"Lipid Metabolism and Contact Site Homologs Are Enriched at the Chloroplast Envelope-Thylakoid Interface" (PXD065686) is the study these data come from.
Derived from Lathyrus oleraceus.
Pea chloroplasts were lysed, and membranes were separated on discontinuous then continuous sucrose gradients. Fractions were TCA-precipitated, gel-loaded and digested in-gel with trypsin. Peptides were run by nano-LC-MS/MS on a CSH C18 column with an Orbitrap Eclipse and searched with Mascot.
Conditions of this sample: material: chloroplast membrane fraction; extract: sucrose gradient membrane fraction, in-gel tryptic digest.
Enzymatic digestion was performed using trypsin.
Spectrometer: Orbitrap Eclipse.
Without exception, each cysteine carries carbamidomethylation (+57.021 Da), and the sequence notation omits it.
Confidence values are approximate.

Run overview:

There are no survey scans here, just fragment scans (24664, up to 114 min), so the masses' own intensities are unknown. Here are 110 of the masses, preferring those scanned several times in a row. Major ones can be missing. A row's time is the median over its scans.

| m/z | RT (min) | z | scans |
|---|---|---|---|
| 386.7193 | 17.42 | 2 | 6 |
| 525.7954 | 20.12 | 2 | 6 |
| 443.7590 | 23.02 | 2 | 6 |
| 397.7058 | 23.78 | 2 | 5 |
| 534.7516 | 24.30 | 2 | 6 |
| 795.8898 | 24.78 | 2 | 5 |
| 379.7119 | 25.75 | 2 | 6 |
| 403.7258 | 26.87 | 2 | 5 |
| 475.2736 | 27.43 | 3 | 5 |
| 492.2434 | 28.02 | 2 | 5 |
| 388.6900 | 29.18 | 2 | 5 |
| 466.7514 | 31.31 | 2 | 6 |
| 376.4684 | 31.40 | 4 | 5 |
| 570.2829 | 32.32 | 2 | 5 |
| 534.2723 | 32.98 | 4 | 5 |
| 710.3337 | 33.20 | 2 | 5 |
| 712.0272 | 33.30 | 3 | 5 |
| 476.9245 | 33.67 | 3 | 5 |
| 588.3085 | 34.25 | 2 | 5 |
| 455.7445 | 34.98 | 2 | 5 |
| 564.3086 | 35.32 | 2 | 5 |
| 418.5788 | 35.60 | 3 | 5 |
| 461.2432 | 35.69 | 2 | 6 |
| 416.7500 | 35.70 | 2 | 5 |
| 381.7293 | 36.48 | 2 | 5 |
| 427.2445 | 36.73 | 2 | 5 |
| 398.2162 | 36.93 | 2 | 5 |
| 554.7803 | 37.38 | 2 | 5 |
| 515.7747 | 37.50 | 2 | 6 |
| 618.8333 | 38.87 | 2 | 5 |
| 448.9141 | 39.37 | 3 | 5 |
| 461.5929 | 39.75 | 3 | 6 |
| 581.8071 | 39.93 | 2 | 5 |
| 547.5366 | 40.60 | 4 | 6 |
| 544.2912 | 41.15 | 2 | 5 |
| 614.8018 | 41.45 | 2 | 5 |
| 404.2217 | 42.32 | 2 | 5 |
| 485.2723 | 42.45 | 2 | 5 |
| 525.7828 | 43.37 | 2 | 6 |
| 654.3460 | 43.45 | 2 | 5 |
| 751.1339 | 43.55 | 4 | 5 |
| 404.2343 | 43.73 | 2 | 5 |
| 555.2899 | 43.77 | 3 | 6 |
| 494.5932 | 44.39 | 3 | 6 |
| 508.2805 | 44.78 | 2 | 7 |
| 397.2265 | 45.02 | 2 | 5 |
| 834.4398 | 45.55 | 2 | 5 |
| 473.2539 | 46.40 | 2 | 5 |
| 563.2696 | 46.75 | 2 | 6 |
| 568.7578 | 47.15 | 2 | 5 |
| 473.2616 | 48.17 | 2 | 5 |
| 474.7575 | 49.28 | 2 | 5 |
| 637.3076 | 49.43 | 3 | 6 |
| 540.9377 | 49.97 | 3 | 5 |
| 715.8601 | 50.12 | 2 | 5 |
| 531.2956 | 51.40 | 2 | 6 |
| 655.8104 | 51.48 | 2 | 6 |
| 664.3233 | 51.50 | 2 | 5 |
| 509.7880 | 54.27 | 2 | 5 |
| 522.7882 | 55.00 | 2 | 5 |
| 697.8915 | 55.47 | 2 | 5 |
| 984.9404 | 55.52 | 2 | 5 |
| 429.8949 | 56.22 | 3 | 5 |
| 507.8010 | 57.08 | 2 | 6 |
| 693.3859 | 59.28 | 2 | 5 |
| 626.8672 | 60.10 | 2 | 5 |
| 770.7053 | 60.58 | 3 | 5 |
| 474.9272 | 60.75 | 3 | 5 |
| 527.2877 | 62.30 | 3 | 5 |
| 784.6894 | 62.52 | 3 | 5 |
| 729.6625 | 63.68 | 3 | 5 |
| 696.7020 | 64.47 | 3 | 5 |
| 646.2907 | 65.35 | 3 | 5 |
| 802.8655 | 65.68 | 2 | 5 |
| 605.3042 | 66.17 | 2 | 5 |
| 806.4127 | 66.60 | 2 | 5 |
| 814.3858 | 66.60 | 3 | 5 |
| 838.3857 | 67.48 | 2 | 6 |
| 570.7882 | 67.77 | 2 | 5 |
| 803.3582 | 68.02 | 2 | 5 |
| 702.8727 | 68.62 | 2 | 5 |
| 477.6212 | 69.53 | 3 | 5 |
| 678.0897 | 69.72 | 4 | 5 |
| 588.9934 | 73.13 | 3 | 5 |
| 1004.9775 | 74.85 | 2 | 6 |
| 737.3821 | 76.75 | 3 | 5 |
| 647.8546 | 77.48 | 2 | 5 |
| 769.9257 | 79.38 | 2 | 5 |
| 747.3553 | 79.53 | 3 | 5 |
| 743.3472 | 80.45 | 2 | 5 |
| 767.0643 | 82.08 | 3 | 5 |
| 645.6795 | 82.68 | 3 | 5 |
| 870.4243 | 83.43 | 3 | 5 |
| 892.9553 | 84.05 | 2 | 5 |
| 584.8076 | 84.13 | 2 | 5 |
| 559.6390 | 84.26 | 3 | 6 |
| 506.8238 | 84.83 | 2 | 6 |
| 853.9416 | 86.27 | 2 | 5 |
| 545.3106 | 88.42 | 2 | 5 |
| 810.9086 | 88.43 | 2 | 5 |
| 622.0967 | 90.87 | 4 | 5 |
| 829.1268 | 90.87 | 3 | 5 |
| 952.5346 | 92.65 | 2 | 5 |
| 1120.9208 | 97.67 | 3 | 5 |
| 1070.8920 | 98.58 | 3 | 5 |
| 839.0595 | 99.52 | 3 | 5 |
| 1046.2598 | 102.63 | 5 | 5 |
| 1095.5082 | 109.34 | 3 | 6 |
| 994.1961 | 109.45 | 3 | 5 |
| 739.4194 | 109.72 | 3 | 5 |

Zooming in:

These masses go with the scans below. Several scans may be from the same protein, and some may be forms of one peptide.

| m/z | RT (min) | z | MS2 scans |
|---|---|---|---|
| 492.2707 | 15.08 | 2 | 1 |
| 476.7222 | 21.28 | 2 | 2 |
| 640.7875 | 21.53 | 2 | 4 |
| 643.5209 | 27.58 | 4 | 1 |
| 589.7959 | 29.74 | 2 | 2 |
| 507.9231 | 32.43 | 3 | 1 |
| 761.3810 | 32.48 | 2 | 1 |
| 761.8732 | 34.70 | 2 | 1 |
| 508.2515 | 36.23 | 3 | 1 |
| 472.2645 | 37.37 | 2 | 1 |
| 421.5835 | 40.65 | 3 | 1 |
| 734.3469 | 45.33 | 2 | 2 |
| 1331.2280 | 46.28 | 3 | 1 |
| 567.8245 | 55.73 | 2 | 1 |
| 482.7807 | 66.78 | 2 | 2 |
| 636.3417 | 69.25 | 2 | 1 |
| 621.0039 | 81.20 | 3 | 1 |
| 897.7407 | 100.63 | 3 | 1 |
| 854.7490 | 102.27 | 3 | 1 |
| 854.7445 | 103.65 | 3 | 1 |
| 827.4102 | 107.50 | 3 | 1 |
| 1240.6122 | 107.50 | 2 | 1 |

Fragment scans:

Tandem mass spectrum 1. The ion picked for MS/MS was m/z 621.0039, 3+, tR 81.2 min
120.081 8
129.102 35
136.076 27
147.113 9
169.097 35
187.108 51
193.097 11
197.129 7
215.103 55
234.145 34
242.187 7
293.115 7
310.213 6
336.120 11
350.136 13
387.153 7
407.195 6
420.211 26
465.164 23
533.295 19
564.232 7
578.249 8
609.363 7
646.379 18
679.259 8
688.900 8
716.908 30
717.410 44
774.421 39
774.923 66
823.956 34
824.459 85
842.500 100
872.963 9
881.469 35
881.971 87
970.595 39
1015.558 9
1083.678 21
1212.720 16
Fragment ions: 147.11 -> y1 | 234.15 -> y2 | 420.21 -> y4 | 533.30 -> y5 | 646.38 -> y6 | 842.50 -> y8 | 970.60 -> y9 | 1083.68 -> y10 | 1212.72 -> y11 | 716.91 -> y13^2 | 774.42 -> y14^2 | 823.96 -> y15^2 | 881.47 -> y16^2 | 215.10 -> b2 | 129.10 -> y1-18 | 872.96 -> y16-17^2 | 187.11 -> a2 | 197.13 -> PV internal | 242.19 -> IK internal | 293.12 -> YE internal | 310.21 -> PVL internal | 336.12 -> DGY internal | 350.14 -> GYE internal | 387.15 -> DVDG internal | 465.16 -> DGYE internal | 609.36 -> PVLLGE internal | 136.08 -> immonium Y | 717.41 -> y13^2+i | 774.92 -> y14^2+i
Rank 1: VDVDGYEIKPVLLGESK
Estimated confidence: firm, 99%

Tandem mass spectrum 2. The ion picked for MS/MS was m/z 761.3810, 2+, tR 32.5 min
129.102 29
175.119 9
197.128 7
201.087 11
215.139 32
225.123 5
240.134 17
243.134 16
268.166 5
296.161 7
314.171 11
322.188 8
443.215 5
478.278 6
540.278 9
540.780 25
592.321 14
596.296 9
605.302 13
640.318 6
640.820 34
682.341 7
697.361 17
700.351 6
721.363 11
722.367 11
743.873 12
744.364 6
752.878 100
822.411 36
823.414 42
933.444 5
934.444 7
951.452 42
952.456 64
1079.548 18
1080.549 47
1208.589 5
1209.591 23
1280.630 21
Fragment ions: 175.12 -> y1 | 322.19 -> y2 | 478.28 -> y4 | 592.32 -> y5 | 721.36 -> y6 | 822.41 -> y7 | 951.45 -> y8 | 1079.55 -> y9 | 540.28 -> y9^2 | 1208.59 -> y10 | 640.32 -> y11^2 | 243.13 -> b2 | 314.17 -> b3 | 443.22 -> b4 | 700.35 -> b6 | 933.44 -> y8-18 | 225.12 -> b2-18 | 296.16 -> b3-18 | 682.34 -> b6-18 | 215.14 -> a2 | 201.09 -> AE internal
Rank 1: ELAEKETENGVFR
Estimated confidence: firm, 99%

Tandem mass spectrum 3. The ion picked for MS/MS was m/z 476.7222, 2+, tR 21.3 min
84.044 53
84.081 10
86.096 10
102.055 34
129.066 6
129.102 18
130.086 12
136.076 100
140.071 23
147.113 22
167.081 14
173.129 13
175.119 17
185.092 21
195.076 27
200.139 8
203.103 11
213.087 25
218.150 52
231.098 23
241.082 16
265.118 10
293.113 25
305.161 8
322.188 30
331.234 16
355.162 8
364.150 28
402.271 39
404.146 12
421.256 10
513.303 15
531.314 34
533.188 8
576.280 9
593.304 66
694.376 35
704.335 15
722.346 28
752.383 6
Fragment ions: 175.12 -> y1 | 322.19 -> y2 | 421.26 -> y3 | 593.30 -> y5 | 722.35 -> y6 | 231.10 -> b2 | 305.16 -> y2-17 | 576.28 -> y5-17 | 704.34 -> y6-18 | 213.09 -> b2-18 | 102.06 -> a1 | 203.10 -> a2 | 84.04 -> immonium E-18
Rank 1: ETEN(+0.98)GVFR
Estimated confidence: good, 90%

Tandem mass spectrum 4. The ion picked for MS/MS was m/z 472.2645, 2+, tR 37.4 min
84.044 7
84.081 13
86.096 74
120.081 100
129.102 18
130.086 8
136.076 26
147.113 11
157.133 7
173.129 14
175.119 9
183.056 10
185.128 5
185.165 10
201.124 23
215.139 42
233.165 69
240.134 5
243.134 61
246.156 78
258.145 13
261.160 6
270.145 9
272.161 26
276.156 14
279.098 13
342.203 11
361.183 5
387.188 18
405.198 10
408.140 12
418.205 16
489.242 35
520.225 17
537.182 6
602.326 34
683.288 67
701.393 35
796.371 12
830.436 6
Fragment ions: 175.12 -> y1 | 246.16 -> y2 | 361.18 -> y3 | 418.21 -> y4 | 489.24 -> y5 | 602.33 -> y6 | 701.39 -> y7 | 830.44 -> y8 | 243.13 -> b2 | 342.20 -> b3 | 215.14 -> a2 | 157.13 -> LA-28 internal | 185.13 -> LA internal | 84.04 -> immonium E-18 | 86.10 -> immonium L/I
Rank 1: LEVLAGN(+0.98)AR
Estimated confidence: firm, 99%

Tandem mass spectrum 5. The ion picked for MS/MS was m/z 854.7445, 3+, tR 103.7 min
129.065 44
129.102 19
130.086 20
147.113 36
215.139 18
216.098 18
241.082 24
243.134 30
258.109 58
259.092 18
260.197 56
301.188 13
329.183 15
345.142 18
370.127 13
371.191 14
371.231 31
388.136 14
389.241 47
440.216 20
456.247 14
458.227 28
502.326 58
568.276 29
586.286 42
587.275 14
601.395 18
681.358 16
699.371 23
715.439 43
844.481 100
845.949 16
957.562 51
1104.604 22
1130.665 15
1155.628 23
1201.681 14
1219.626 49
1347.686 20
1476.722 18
Fragment ions: 147.11 -> y1 | 260.20 -> y2 | 389.24 -> y3 | 502.33 -> y4 | 601.40 -> y5 | 715.44 -> y6 | 844.48 -> y7 | 957.56 -> y8 | 1104.60 -> y9 | 1219.63 -> y10 | 1347.69 -> y11 | 1476.72 -> y12 | 129.07 -> b2 | 258.11 -> b3 | 371.19 -> b4 | 458.23 -> b5 | 586.29 -> b7 | 699.37 -> b8 | 129.10 -> y1-18 | 130.09 -> y1-17 | 371.23 -> y3-18 | 1155.63 -> y10-64 | 440.22 -> b5-18 | 568.28 -> b7-18 | 681.36 -> b8-18 | 215.14 -> EL-28 internal | 216.10 -> SGA internal | 241.08 -> EE-18 internal | 243.13 -> EL internal | 259.09 -> EE internal | 329.18 -> LSGA internal | 370.13 -> EEE-18 internal | 388.14 -> EEE internal | 456.25 -> IENV internal
Rank 1: GAELSGAIEEEEQDM(+15.99)IENVLEIK
Estimated confidence: firm, 99%

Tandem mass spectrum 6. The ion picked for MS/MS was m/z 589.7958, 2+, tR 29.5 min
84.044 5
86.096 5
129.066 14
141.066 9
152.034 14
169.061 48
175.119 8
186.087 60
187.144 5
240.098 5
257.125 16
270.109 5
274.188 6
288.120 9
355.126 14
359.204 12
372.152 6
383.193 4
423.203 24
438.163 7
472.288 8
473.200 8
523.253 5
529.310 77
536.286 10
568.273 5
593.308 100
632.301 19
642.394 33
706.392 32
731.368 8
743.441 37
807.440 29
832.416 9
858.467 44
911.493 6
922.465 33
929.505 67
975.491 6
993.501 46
Fragment ions: 175.12 -> y1 | 423.20 -> y3 | 536.29 -> y4 | 593.31 -> y5 | 706.39 -> y6 | 807.44 -> y7 | 922.47 -> y8 | 993.50 -> y9 | 186.09 -> b2 | 257.13 -> b3 | 372.15 -> b4 | 473.20 -> b5 | 359.20 -> y3-64 | 472.29 -> y4-64 | 529.31 -> y5-64 | 642.39 -> y6-64 | 743.44 -> y7-64 | 858.47 -> y8-64 | 929.51 -> y9-64 | 975.49 -> y9-18 | 169.06 -> b2-17 | 240.10 -> b3-17 | 355.13 -> b4-17 | 568.27 -> b6-18 | 270.11 -> ADT-18 internal | 288.12 -> ADT internal | 84.04 -> immonium Q-17 | 86.10 -> immonium L/I
Rank 1: GQADTIGITM(+15.99)R
Estimated confidence: firm, 99%

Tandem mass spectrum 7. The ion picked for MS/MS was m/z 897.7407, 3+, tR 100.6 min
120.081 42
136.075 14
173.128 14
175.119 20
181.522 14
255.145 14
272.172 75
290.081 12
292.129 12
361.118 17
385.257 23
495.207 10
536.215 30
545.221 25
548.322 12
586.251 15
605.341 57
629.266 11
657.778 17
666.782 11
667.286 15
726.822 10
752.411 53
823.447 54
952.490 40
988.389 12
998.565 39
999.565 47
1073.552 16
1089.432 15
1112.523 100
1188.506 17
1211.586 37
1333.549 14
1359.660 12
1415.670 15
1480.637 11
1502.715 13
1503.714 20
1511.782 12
Fragment ions: 175.12 -> y1 | 272.17 -> y2 | 385.26 -> y3 | 548.32 -> y4 | 605.34 -> y5 | 752.41 -> y6 | 823.45 -> y7 | 952.49 -> y8 | 1112.52 -> y9 | 1211.59 -> y10 | 1415.67 -> y12 | 1502.72 -> y13 | 988.39 -> b8 | 1089.43 -> b9 | 545.22 -> b9^2 | 1188.51 -> b10 | 666.78 -> b12^2 | 255.15 -> y2-17 | 536.22 -> b9-18^2 | 629.27 -> b11-18^2 | 657.78 -> b12-18^2 | 290.08 -> CE internal | 292.13 -> QY internal | 361.12 -> CEA internal | 120.08 -> immonium F | 136.08 -> immonium Y | 667.29 -> b12^2+i | 1503.71 -> y13+i
Rank 1: M(+15.99)PEGHQYETVSGFVCEAFGYIPR at M+1
Estimated confidence: firm, 98%

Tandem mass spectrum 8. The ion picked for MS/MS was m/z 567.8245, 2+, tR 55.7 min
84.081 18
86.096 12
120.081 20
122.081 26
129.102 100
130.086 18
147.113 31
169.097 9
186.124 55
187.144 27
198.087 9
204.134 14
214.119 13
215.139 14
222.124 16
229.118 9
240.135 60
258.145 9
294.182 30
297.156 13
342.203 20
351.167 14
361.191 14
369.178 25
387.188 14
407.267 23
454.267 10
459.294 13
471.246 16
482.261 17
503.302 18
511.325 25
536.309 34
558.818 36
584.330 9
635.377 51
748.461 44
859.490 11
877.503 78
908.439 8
Fragment ions: 147.11 -> y1 | 294.18 -> y2 | 407.27 -> y3 | 536.31 -> y4 | 635.38 -> y5 | 748.46 -> y6 | 877.50 -> y7 | 503.30 -> y8^2 | 258.15 -> b2 | 387.19 -> b3 | 129.10 -> y1-18 | 130.09 -> y1-17 | 859.49 -> y7-18 | 240.14 -> b2-18 | 369.18 -> b3-18 | 482.26 -> b4-18 | 558.82 -> precursor-18^2 | 229.12 -> VE internal | 342.20 -> EIV internal | 471.25 -> EIVE internal | 84.08 -> immonium K-17 | 86.10 -> immonium L/I | 120.08 -> immonium F
Rank 1: EKEIVELFK
Estimated confidence: firm, 99%

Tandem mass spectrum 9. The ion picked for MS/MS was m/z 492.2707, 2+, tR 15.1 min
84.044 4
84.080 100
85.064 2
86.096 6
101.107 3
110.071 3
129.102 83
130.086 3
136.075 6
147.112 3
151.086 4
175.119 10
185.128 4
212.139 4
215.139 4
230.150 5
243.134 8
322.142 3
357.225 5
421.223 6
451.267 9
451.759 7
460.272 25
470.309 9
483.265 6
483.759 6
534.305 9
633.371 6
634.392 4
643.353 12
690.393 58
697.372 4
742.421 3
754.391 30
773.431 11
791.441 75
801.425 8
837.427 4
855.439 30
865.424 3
Fragment ions: 175.12 -> y1 | 421.22 -> y3 | 534.31 -> y4 | 697.37 -> y5 | 754.39 -> y6 | 855.44 -> y7 | 230.15 -> b2 | 357.23 -> y3-64 | 470.31 -> y4-64 | 633.37 -> y5-64 | 690.39 -> y6-64 | 791.44 -> y7-64 | 837.43 -> y7-18 | 212.14 -> b2-18 | 101.11 -> a1 | 460.27 -> precursor-64^2 | 483.27 -> precursor-18^2 | 483.76 -> precursor-17^2 | 322.14 -> TGY internal | 84.08 -> immonium K-17 | 86.10 -> immonium L/I | 136.08 -> immonium Y
Rank 1: KTGYIVM(+15.99)R
Estimated confidence: firm, 99%

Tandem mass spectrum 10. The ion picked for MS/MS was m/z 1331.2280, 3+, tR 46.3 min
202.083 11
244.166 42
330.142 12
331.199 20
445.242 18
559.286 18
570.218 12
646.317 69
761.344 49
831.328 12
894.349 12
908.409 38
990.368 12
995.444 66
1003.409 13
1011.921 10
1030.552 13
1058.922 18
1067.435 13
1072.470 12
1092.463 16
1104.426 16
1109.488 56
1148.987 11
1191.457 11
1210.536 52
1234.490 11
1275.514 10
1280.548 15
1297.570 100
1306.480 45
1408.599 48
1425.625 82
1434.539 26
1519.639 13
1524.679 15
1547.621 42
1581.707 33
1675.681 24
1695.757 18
Fragment ions: 244.17 -> y2 | 331.20 -> y3 | 445.24 -> y4 | 559.29 -> y5 | 646.32 -> y6 | 761.34 -> y7 | 908.41 -> y8 | 995.44 -> y9 | 1109.49 -> y10 | 1210.54 -> y11 | 1297.57 -> y12 | 1425.63 -> y13 | 1581.71 -> y15 | 1695.76 -> y16 | 990.37 -> b10 | 1104.43 -> b11 | 1191.46 -> b12 | 1306.48 -> b13 | 1434.54 -> b14 | 1547.62 -> b15 | 1675.68 -> b16 | 1003.41 -> b19^2 | 1067.44 -> b20^2 | 1234.49 -> b23^2 | 1092.46 -> y10-17 | 1280.55 -> y12-17 | 1408.60 -> y13-17 | 894.35 -> b17-17^2 | 1058.92 -> b20-17^2 | 1275.51 -> b24-17^2 | 202.08 -> NS internal | 330.14 -> SNQ internal
Rank 1: SSGEDGGEDRNSDQLQESNQYNGVQSTNSFDSNNSPK
Estimated confidence: firm, 99%

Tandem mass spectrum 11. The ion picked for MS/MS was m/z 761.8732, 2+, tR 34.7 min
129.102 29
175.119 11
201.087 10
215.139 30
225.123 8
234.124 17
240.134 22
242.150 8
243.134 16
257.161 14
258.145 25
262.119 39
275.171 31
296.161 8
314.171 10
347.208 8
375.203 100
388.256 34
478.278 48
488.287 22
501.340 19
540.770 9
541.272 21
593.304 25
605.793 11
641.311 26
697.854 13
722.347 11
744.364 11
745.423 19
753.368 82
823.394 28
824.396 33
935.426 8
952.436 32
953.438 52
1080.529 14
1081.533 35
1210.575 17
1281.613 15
Against scan 2, the neutral mass is about 0.98 Da heavier. The peaks in common include that scan's b2, b3, y1 and y4. Shifted by that mass: that scan's y5 to 593.30, y6 to 722.35, y7 to 823.39, y8 to 952.44, y9 to 1080.53.
Fragment ions: 175.12 -> y1 | 478.28 -> y4 | 593.30 -> y5 | 722.35 -> y6 | 823.39 -> y7 | 952.44 -> y8 | 1080.53 -> y9 | 540.77 -> y9^2 | 243.13 -> b2 | 314.17 -> b3 | 225.12 -> b2-18 | 296.16 -> b3-18 | 215.14 -> a2
Rank 1: ELAEKETEN(+0.98)GVFR
Estimated confidence: firm, 99%

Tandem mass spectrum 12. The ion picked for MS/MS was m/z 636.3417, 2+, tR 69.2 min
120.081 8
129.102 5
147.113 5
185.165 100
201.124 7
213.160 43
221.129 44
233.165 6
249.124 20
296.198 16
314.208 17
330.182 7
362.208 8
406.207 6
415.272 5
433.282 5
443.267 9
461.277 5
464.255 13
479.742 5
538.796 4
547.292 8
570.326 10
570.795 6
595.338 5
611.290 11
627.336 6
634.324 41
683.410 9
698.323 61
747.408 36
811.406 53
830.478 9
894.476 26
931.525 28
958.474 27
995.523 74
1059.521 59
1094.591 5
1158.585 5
Fragment ions: 147.11 -> y1 | 464.26 -> y4 | 611.29 -> y5 | 698.32 -> y6 | 811.41 -> y7 | 406.21 -> y7^2 | 958.47 -> y8 | 479.74 -> y8^2 | 1059.52 -> y9 | 1158.59 -> y10 | 213.16 -> b2 | 314.21 -> b3 | 461.28 -> b4 | 129.10 -> y1-18 | 547.29 -> y5-64 | 634.32 -> y6-64 | 747.41 -> y7-64 | 894.48 -> y8-64 | 995.52 -> y9-64 | 1094.59 -> y10-64 | 570.80 -> y10-18^2 | 296.20 -> b3-18 | 443.27 -> b4-18 | 185.17 -> a2 | 433.28 -> a4 | 627.34 -> precursor-18^2 | 201.12 -> VT internal | 221.13 -> TF-28 internal | 249.12 -> TF internal | 362.21 -> TFL internal | 120.08 -> immonium F
Rank 1: IVTFLSM(+15.99)GM(+15.99)LK
Estimated confidence: firm, 99%

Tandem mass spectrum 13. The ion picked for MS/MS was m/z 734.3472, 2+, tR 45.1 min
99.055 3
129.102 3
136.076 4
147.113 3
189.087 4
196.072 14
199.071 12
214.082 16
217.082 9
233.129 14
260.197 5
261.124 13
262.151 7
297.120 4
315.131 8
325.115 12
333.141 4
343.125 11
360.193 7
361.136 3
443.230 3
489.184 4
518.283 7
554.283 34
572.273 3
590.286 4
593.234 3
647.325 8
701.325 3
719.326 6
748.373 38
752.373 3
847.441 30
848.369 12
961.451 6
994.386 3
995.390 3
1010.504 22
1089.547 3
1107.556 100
Fragment ions: 147.11 -> y1 | 260.20 -> y2 | 518.28 -> y4 | 647.33 -> y5 | 748.37 -> y6 | 847.44 -> y7 | 1010.50 -> y8 | 1107.56 -> y9 | 554.28 -> y9^2 | 361.14 -> b4 | 129.10 -> y1-18 | 1089.55 -> y9-18 | 214.08 -> b3-18 | 343.13 -> b4-18 | 333.14 -> a4 | 189.09 -> SE-28 internal | 199.07 -> SE-18 internal | 217.08 -> SE internal | 233.13 -> PY-28 internal | 261.12 -> PY internal | 360.19 -> PYV internal | 489.18 -> TEEE internal | 590.29 -> PYVTE internal | 719.33 -> PYVTEE internal | 136.08 -> immonium Y
Rank 1: GSSEPYVTEEELK
Estimated confidence: firm, 99%

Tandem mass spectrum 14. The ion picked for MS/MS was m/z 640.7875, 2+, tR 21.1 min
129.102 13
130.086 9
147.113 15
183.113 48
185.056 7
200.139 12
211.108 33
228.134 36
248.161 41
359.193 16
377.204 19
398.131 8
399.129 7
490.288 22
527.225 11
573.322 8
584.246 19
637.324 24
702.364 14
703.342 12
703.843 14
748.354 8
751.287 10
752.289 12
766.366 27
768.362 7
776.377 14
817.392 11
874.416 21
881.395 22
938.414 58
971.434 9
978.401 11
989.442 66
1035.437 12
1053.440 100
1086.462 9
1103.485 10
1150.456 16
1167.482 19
Fragment ions: 147.11 -> y1 | 248.16 -> y2 | 377.20 -> y3 | 490.29 -> y4 | 637.32 -> y5 | 766.37 -> y6 | 881.40 -> y7 | 938.41 -> y8 | 1053.44 -> y9 | 527.23 -> y9^2 | 1167.48 -> y10 | 584.25 -> y10^2 | 228.13 -> b2 | 129.10 -> y1-18 | 130.09 -> y1-17 | 359.19 -> y3-18 | 573.32 -> y5-64 | 702.36 -> y6-64 | 748.35 -> y6-18 | 817.39 -> y7-64 | 874.42 -> y8-64 | 989.44 -> y9-64 | 1035.44 -> y9-18 | 1103.49 -> y10-64 | 1150.46 -> y10-17 | 211.11 -> b2-17 | 200.14 -> a2
Rank 1: LNN(+0.98)GDEM(+15.99)LETK
Estimated confidence: firm, 99%

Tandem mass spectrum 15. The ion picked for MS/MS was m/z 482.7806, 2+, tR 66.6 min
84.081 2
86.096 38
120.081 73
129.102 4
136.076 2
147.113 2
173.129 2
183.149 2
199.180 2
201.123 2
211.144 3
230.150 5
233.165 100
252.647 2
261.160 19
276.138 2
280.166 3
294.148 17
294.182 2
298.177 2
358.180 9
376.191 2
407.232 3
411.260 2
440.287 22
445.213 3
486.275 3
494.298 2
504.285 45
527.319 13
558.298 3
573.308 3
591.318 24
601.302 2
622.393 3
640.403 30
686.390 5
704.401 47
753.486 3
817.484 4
Fragment ions: 147.11 -> y1 | 294.15 -> y2 | 407.23 -> y3 | 504.29 -> y4 | 252.65 -> y4^2 | 591.32 -> y5 | 704.40 -> y6 | 817.48 -> y7 | 261.16 -> b2 | 129.10 -> y1-18 | 230.15 -> y2-64 | 276.14 -> y2-18 | 440.29 -> y4-64 | 486.28 -> y4-18 | 527.32 -> y5-64 | 573.31 -> y5-18 | 640.40 -> y6-64 | 686.39 -> y6-18 | 753.49 -> y7-64 | 233.17 -> a2 | 173.13 -> LS-28 internal | 183.15 -> PL-28 internal | 201.12 -> LS internal | 211.14 -> PL internal | 280.17 -> LSP-18 internal | 298.18 -> LSP internal | 358.18 -> PLM(+15.99) internal | 411.26 -> ILSP internal | 445.21 -> SPLM(+15.99) internal | 84.08 -> immonium K-17 | 86.10 -> immonium L/I | 120.08 -> immonium F
Rank 1: FILSPLM(+15.99)K
Estimated confidence: firm, 99%

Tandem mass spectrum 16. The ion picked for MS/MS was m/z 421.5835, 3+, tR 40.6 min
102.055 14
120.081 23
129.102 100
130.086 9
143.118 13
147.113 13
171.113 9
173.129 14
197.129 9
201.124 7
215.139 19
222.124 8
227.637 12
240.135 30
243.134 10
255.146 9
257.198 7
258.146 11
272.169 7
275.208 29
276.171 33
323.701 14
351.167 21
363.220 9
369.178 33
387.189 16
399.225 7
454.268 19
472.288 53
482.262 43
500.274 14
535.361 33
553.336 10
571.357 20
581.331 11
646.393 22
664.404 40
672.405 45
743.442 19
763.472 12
Compared with scan 8, this peptide measures about 128.09 Da heavier. Recurring here: that scan's b2, b3 and y1. Moved by the same mass: scan 8's y3 to 535.36 (y4 here), y4 to 664.40 (y5 here), y5 to 763.47 (y6 here).
Fragment ions: 147.11 -> y1 | 275.21 -> y2 | 535.36 -> y4 | 664.40 -> y5 | 763.47 -> y6 | 258.15 -> b2 | 387.19 -> b3 | 500.27 -> b4 | 129.10 -> y1-18 | 130.09 -> y1-17 | 257.20 -> y2-18 | 646.39 -> y5-18 | 323.70 -> y5-18^2 | 240.14 -> b2-18 | 369.18 -> b3-18 | 482.26 -> b4-18 | 581.33 -> b5-18 | 102.06 -> a1 | 215.14 -> EI-28 internal | 243.13 -> EI internal | 276.17 -> FK internal | 120.08 -> immonium F
Rank 1: EKEIVELFKK
Estimated confidence: firm, 99%
Likely co-fragmented peptide: VATVSLPR (2+, m/z 421.76): 171.11 -> b2 | 472.29 -> y4 | 571.36 -> y5 | 672.41 -> y6 | 743.44 -> y7

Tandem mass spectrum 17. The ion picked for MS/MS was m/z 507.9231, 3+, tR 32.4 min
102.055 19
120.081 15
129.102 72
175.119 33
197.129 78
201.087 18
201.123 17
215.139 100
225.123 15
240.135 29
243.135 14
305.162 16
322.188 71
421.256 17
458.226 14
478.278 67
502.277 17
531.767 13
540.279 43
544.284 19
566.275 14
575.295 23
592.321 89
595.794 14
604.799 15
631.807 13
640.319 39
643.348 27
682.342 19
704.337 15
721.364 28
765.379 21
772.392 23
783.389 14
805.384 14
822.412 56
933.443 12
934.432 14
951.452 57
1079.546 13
The same neutral mass as scan 2, at another charge and at about the same time. Recurring here: that scan's y4, y5, y6, y7, y8, y9, y9^2 and y11^2.
Fragment ions: 175.12 -> y1 | 322.19 -> y2 | 421.26 -> y3 | 478.28 -> y4 | 592.32 -> y5 | 721.36 -> y6 | 822.41 -> y7 | 951.45 -> y8 | 1079.55 -> y9 | 540.28 -> y9^2 | 604.80 -> y10^2 | 640.32 -> y11^2 | 243.14 -> b2 | 305.16 -> y2-17 | 575.30 -> y5-17 | 704.34 -> y6-17 | 805.38 -> y7-17 | 933.44 -> y8-18 | 934.43 -> y8-17 | 531.77 -> y9-17^2 | 595.79 -> y10-18^2 | 631.81 -> y11-17^2 | 225.12 -> b2-18 | 682.34 -> b6-18 | 783.39 -> b7-18 | 102.06 -> a1 | 215.14 -> a2 | 201.09 -> AE internal | 458.23 -> AEKE internal | 120.08 -> immonium F
Rank 1: ELAEKETENGVFR
Estimated confidence: firm, 99%

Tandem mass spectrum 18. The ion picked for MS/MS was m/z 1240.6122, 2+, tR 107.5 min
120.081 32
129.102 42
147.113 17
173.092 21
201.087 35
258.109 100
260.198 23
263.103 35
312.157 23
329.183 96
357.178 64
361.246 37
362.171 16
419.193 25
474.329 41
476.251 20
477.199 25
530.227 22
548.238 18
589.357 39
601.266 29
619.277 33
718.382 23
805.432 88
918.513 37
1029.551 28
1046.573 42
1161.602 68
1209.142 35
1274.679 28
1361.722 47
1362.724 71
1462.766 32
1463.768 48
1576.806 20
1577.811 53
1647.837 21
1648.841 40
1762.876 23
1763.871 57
Fragment ions: 147.11 -> y1 | 260.20 -> y2 | 361.25 -> y3 | 474.33 -> y4 | 589.36 -> y5 | 805.43 -> y7 | 918.51 -> y8 | 1046.57 -> y9 | 1161.60 -> y10 | 1274.68 -> y11 | 1361.72 -> y12 | 1462.77 -> y13 | 1576.81 -> y14 | 1647.84 -> y15 | 1762.88 -> y16 | 201.09 -> b2 | 258.11 -> b3 | 357.18 -> b4 | 619.28 -> b6 | 129.10 -> y1-18 | 1029.55 -> y9-17 | 601.27 -> b6-18 | 173.09 -> a2 | 329.18 -> a4 | 263.10 -> FD internal | 362.17 -> VFD internal | 419.19 -> GVFD internal | 477.20 -> FDVD internal | 120.08 -> immonium F | 1362.72 -> y12+i | 1463.77 -> y13+i | 1648.84 -> y15+i
Rank 1: AEGVFDVDANTSIDQLSEDLTIK
Estimated confidence: firm, 99%

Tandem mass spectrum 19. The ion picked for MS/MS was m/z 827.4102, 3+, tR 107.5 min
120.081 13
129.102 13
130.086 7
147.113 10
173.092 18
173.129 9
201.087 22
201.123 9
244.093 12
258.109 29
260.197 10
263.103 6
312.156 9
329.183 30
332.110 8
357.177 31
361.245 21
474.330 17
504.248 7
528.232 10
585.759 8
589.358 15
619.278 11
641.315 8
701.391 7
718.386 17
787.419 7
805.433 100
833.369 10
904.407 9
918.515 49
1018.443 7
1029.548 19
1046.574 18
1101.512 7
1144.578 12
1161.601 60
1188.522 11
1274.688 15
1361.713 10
The same neutral mass as scan 18, in a different charge state and at about the same time. The peaks in common include scan 18's y4, y5, y7, y8, y9, y10, y11 and y12.
Fragment ions: 147.11 -> y1 | 260.20 -> y2 | 361.25 -> y3 | 474.33 -> y4 | 589.36 -> y5 | 805.43 -> y7 | 918.52 -> y8 | 1046.57 -> y9 | 1161.60 -> y10 | 1274.69 -> y11 | 1361.71 -> y12 | 201.09 -> b2 | 258.11 -> b3 | 357.18 -> b4 | 504.25 -> b5 | 619.28 -> b6 | 833.37 -> b8 | 904.41 -> b9 | 1018.44 -> b10 | 129.10 -> y1-18 | 130.09 -> y1-17 | 787.42 -> y7-18 | 1029.55 -> y9-17 | 1144.58 -> y10-17 | 1188.52 -> b12-18 | 173.09 -> a2 | 329.18 -> a4 | 173.13 -> SI-28 internal | 201.12 -> SI internal | 244.09 -> DQ internal | 263.10 -> FD internal | 332.11 -> SED internal | 120.08 -> immonium F
Rank 1: AEGVFDVDANTSIDQLSEDLTIK
Estimated confidence: firm, 99%

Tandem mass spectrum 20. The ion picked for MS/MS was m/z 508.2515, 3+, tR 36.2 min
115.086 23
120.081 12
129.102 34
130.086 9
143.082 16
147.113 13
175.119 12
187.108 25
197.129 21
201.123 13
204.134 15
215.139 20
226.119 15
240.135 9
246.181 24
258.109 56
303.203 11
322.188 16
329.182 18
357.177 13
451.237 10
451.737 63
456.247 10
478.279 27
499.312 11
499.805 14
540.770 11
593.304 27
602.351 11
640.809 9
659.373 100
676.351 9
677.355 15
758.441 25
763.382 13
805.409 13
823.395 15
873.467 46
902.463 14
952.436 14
The same neutral mass as scan 11, at another charge, but 2 min later. Shared peaks include that scan's y1, y4, y5, y7, y8 and y9^2.
Fragment ions: 175.12 -> y1 | 322.19 -> y2 | 478.28 -> y4 | 593.30 -> y5 | 823.40 -> y7 | 952.44 -> y8 | 540.77 -> y9^2 | 640.81 -> y11^2 | 215.14 -> a2 | 120.08 -> immonium F
Rank 1: ELAEKETEN(+0.98)GVFR
Estimated confidence: firm, 99%

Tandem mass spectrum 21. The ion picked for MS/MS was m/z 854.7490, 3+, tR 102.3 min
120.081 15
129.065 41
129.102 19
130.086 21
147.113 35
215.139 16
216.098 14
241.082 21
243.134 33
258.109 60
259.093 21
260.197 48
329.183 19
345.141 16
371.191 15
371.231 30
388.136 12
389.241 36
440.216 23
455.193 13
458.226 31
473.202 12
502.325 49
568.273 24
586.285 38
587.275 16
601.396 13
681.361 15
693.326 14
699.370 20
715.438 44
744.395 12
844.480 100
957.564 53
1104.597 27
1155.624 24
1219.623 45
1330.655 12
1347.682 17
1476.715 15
Same precursor as scan 5. Shared peaks include scan 5's y5, y6, y7, y8, y9, y10, y11 and y12.
Fragment ions: 147.11 -> y1 | 260.20 -> y2 | 389.24 -> y3 | 502.33 -> y4 | 601.40 -> y5 | 715.44 -> y6 | 844.48 -> y7 | 957.56 -> y8 | 1104.60 -> y9 | 1219.62 -> y10 | 1347.68 -> y11 | 1476.72 -> y12 | 129.07 -> b2 | 258.11 -> b3 | 371.19 -> b4 | 458.23 -> b5 | 586.29 -> b7 | 699.37 -> b8 | 129.10 -> y1-18 | 130.09 -> y1-17 | 371.23 -> y3-18 | 1155.62 -> y10-64 | 1330.66 -> y11-17 | 440.22 -> b5-18 | 568.27 -> b7-18 | 681.36 -> b8-18 | 215.14 -> EL-28 internal | 216.10 -> SGA internal | 241.08 -> EE-18 internal | 243.13 -> EL internal | 259.09 -> EE internal | 329.18 -> LSGA internal | 388.14 -> EEE internal
Rank 1: GAELSGAIEEEEQDM(+15.99)IENVLEIK
Estimated confidence: good, 90%

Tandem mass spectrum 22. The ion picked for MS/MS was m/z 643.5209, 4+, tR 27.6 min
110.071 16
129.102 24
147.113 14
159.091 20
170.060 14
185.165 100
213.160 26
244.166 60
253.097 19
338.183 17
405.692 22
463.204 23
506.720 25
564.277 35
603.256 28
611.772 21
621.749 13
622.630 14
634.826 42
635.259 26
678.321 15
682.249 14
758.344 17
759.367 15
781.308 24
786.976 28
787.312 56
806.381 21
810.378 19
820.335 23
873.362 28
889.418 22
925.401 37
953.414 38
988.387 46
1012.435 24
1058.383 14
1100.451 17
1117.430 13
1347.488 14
Fragment ions: 147.11 -> y1 | 244.17 -> y2 | 810.38 -> y7 | 405.69 -> y7^2 | 925.40 -> y8 | 463.20 -> y8^2 | 1012.44 -> y9 | 506.72 -> y9^2 | 621.75 -> y11^2 | 786.98 -> y20^3 | 213.16 -> b2 | 129.10 -> y1-18 | 185.17 -> a2 | 110.07 -> immonium H | 787.31 -> y20^3+i
Rank 1: IVLERDDEDDEDDSN(+0.98)GDHQEPK
Estimated confidence: good, 90%

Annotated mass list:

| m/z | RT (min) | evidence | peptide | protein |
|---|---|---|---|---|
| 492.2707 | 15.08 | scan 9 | KTGYIVM(+15.99)R | Variant 2 (A0A9D4Y6L2) |
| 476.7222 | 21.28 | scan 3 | ETEN(+0.98)GVFR | Variant 2 (A0A9D4Y6L2) |
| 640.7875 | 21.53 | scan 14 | LNN(+0.98)GDEM(+15.99)LETK | Variant 2 (A0A9D4Y6L2) |
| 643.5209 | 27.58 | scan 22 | IVLERDDEDDEDDSN(+0.98)GDHQEPK | Variant 2 (A0A9D4Y6L2) |
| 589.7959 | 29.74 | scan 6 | GQADTIGITM(+15.99)R | rpoA |
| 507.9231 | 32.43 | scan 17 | ELAEKETENGVFR | Variant 2 (A0A9D4Y6L2) |
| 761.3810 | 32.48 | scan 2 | ELAEKETENGVFR | Variant 2 (A0A9D4Y6L2) |
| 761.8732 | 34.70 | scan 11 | ELAEKETEN(+0.98)GVFR | Variant 2 (A0A9D4Y6L2) |
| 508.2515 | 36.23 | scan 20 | ELAEKETEN(+0.98)GVFR | Variant 2 (A0A9D4Y6L2) |
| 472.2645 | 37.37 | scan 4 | LEVLAGN(+0.98)AR | Variant 2 (A0A9D4Y6L2) |
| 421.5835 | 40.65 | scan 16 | EKEIVELFKK | Rho termination factor-like N-terminal domain-containing protein (A0A9D5A4I8) |
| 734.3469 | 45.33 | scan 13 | GSSEPYVTEEELK | Variant 2 (A0A9D4Y6L2) |
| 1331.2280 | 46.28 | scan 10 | SSGEDGGEDRNSDQLQESNQYNGVQSTNSFDSNNSPK | Rho termination factor-like N-terminal domain-containing protein (A0A9D5A4I8) |
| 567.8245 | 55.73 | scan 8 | EKEIVELFK | Rho termination factor-like N-terminal domain-containing protein (A0A9D5A4I8) |
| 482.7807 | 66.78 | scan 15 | FILSPLM(+15.99)K | rpoA |
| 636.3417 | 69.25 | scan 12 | IVTFLSM(+15.99)GM(+15.99)LK | Variant 2 (A0A9D4Y6L2) |
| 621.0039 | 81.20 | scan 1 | VDVDGYEIKPVLLGESK | Protease Do-like 5 (A0A9D5BPN0) |
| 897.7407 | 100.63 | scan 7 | M(+15.99)PEGHQYETVSGFVCEAFGYIPR at M+1 | Variant 2 (A0A9D4Y6L2) |
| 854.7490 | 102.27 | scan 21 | GAELSGAIEEEEQDM(+15.99)IENVLEIK | Variant 2 (A0A9D4Y6L2) |
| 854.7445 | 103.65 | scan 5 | GAELSGAIEEEEQDM(+15.99)IENVLEIK | Variant 2 (A0A9D4Y6L2) |
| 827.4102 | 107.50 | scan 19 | AEGVFDVDANTSIDQLSEDLTIK | Variant 2 (A0A9D4Y6L2) |
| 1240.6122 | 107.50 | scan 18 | AEGVFDVDANTSIDQLSEDLTIK | Variant 2 (A0A9D4Y6L2) |

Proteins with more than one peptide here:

- Scans 2, 3, 4, 5, 7, 9, 11, 12, 13, 14, 17, 18, 19, 20, 21 and 22: 11 peptides of Variant 2 (KIW84_020221, A0A9D4Y6L2). These scans cover residues 201-213, 305-315, 321-333, 338-360, 503-556, 563-584, 592-600 and 610-620 of its 673 residues.
- Scans 6 and 15: 2 peptides of DNA-directed RNA polymerase subunit alpha (rpoA, P13911). These scans cover residues 32-50 of its 334 residues.
- Scans 8, 10 and 16: 3 peptides of Rho termination factor-like N-terminal domain-containing protein (KIW84_061499, A0A9D5A4I8). These scans cover residues 130-139 and 188-224 of its 374 residues.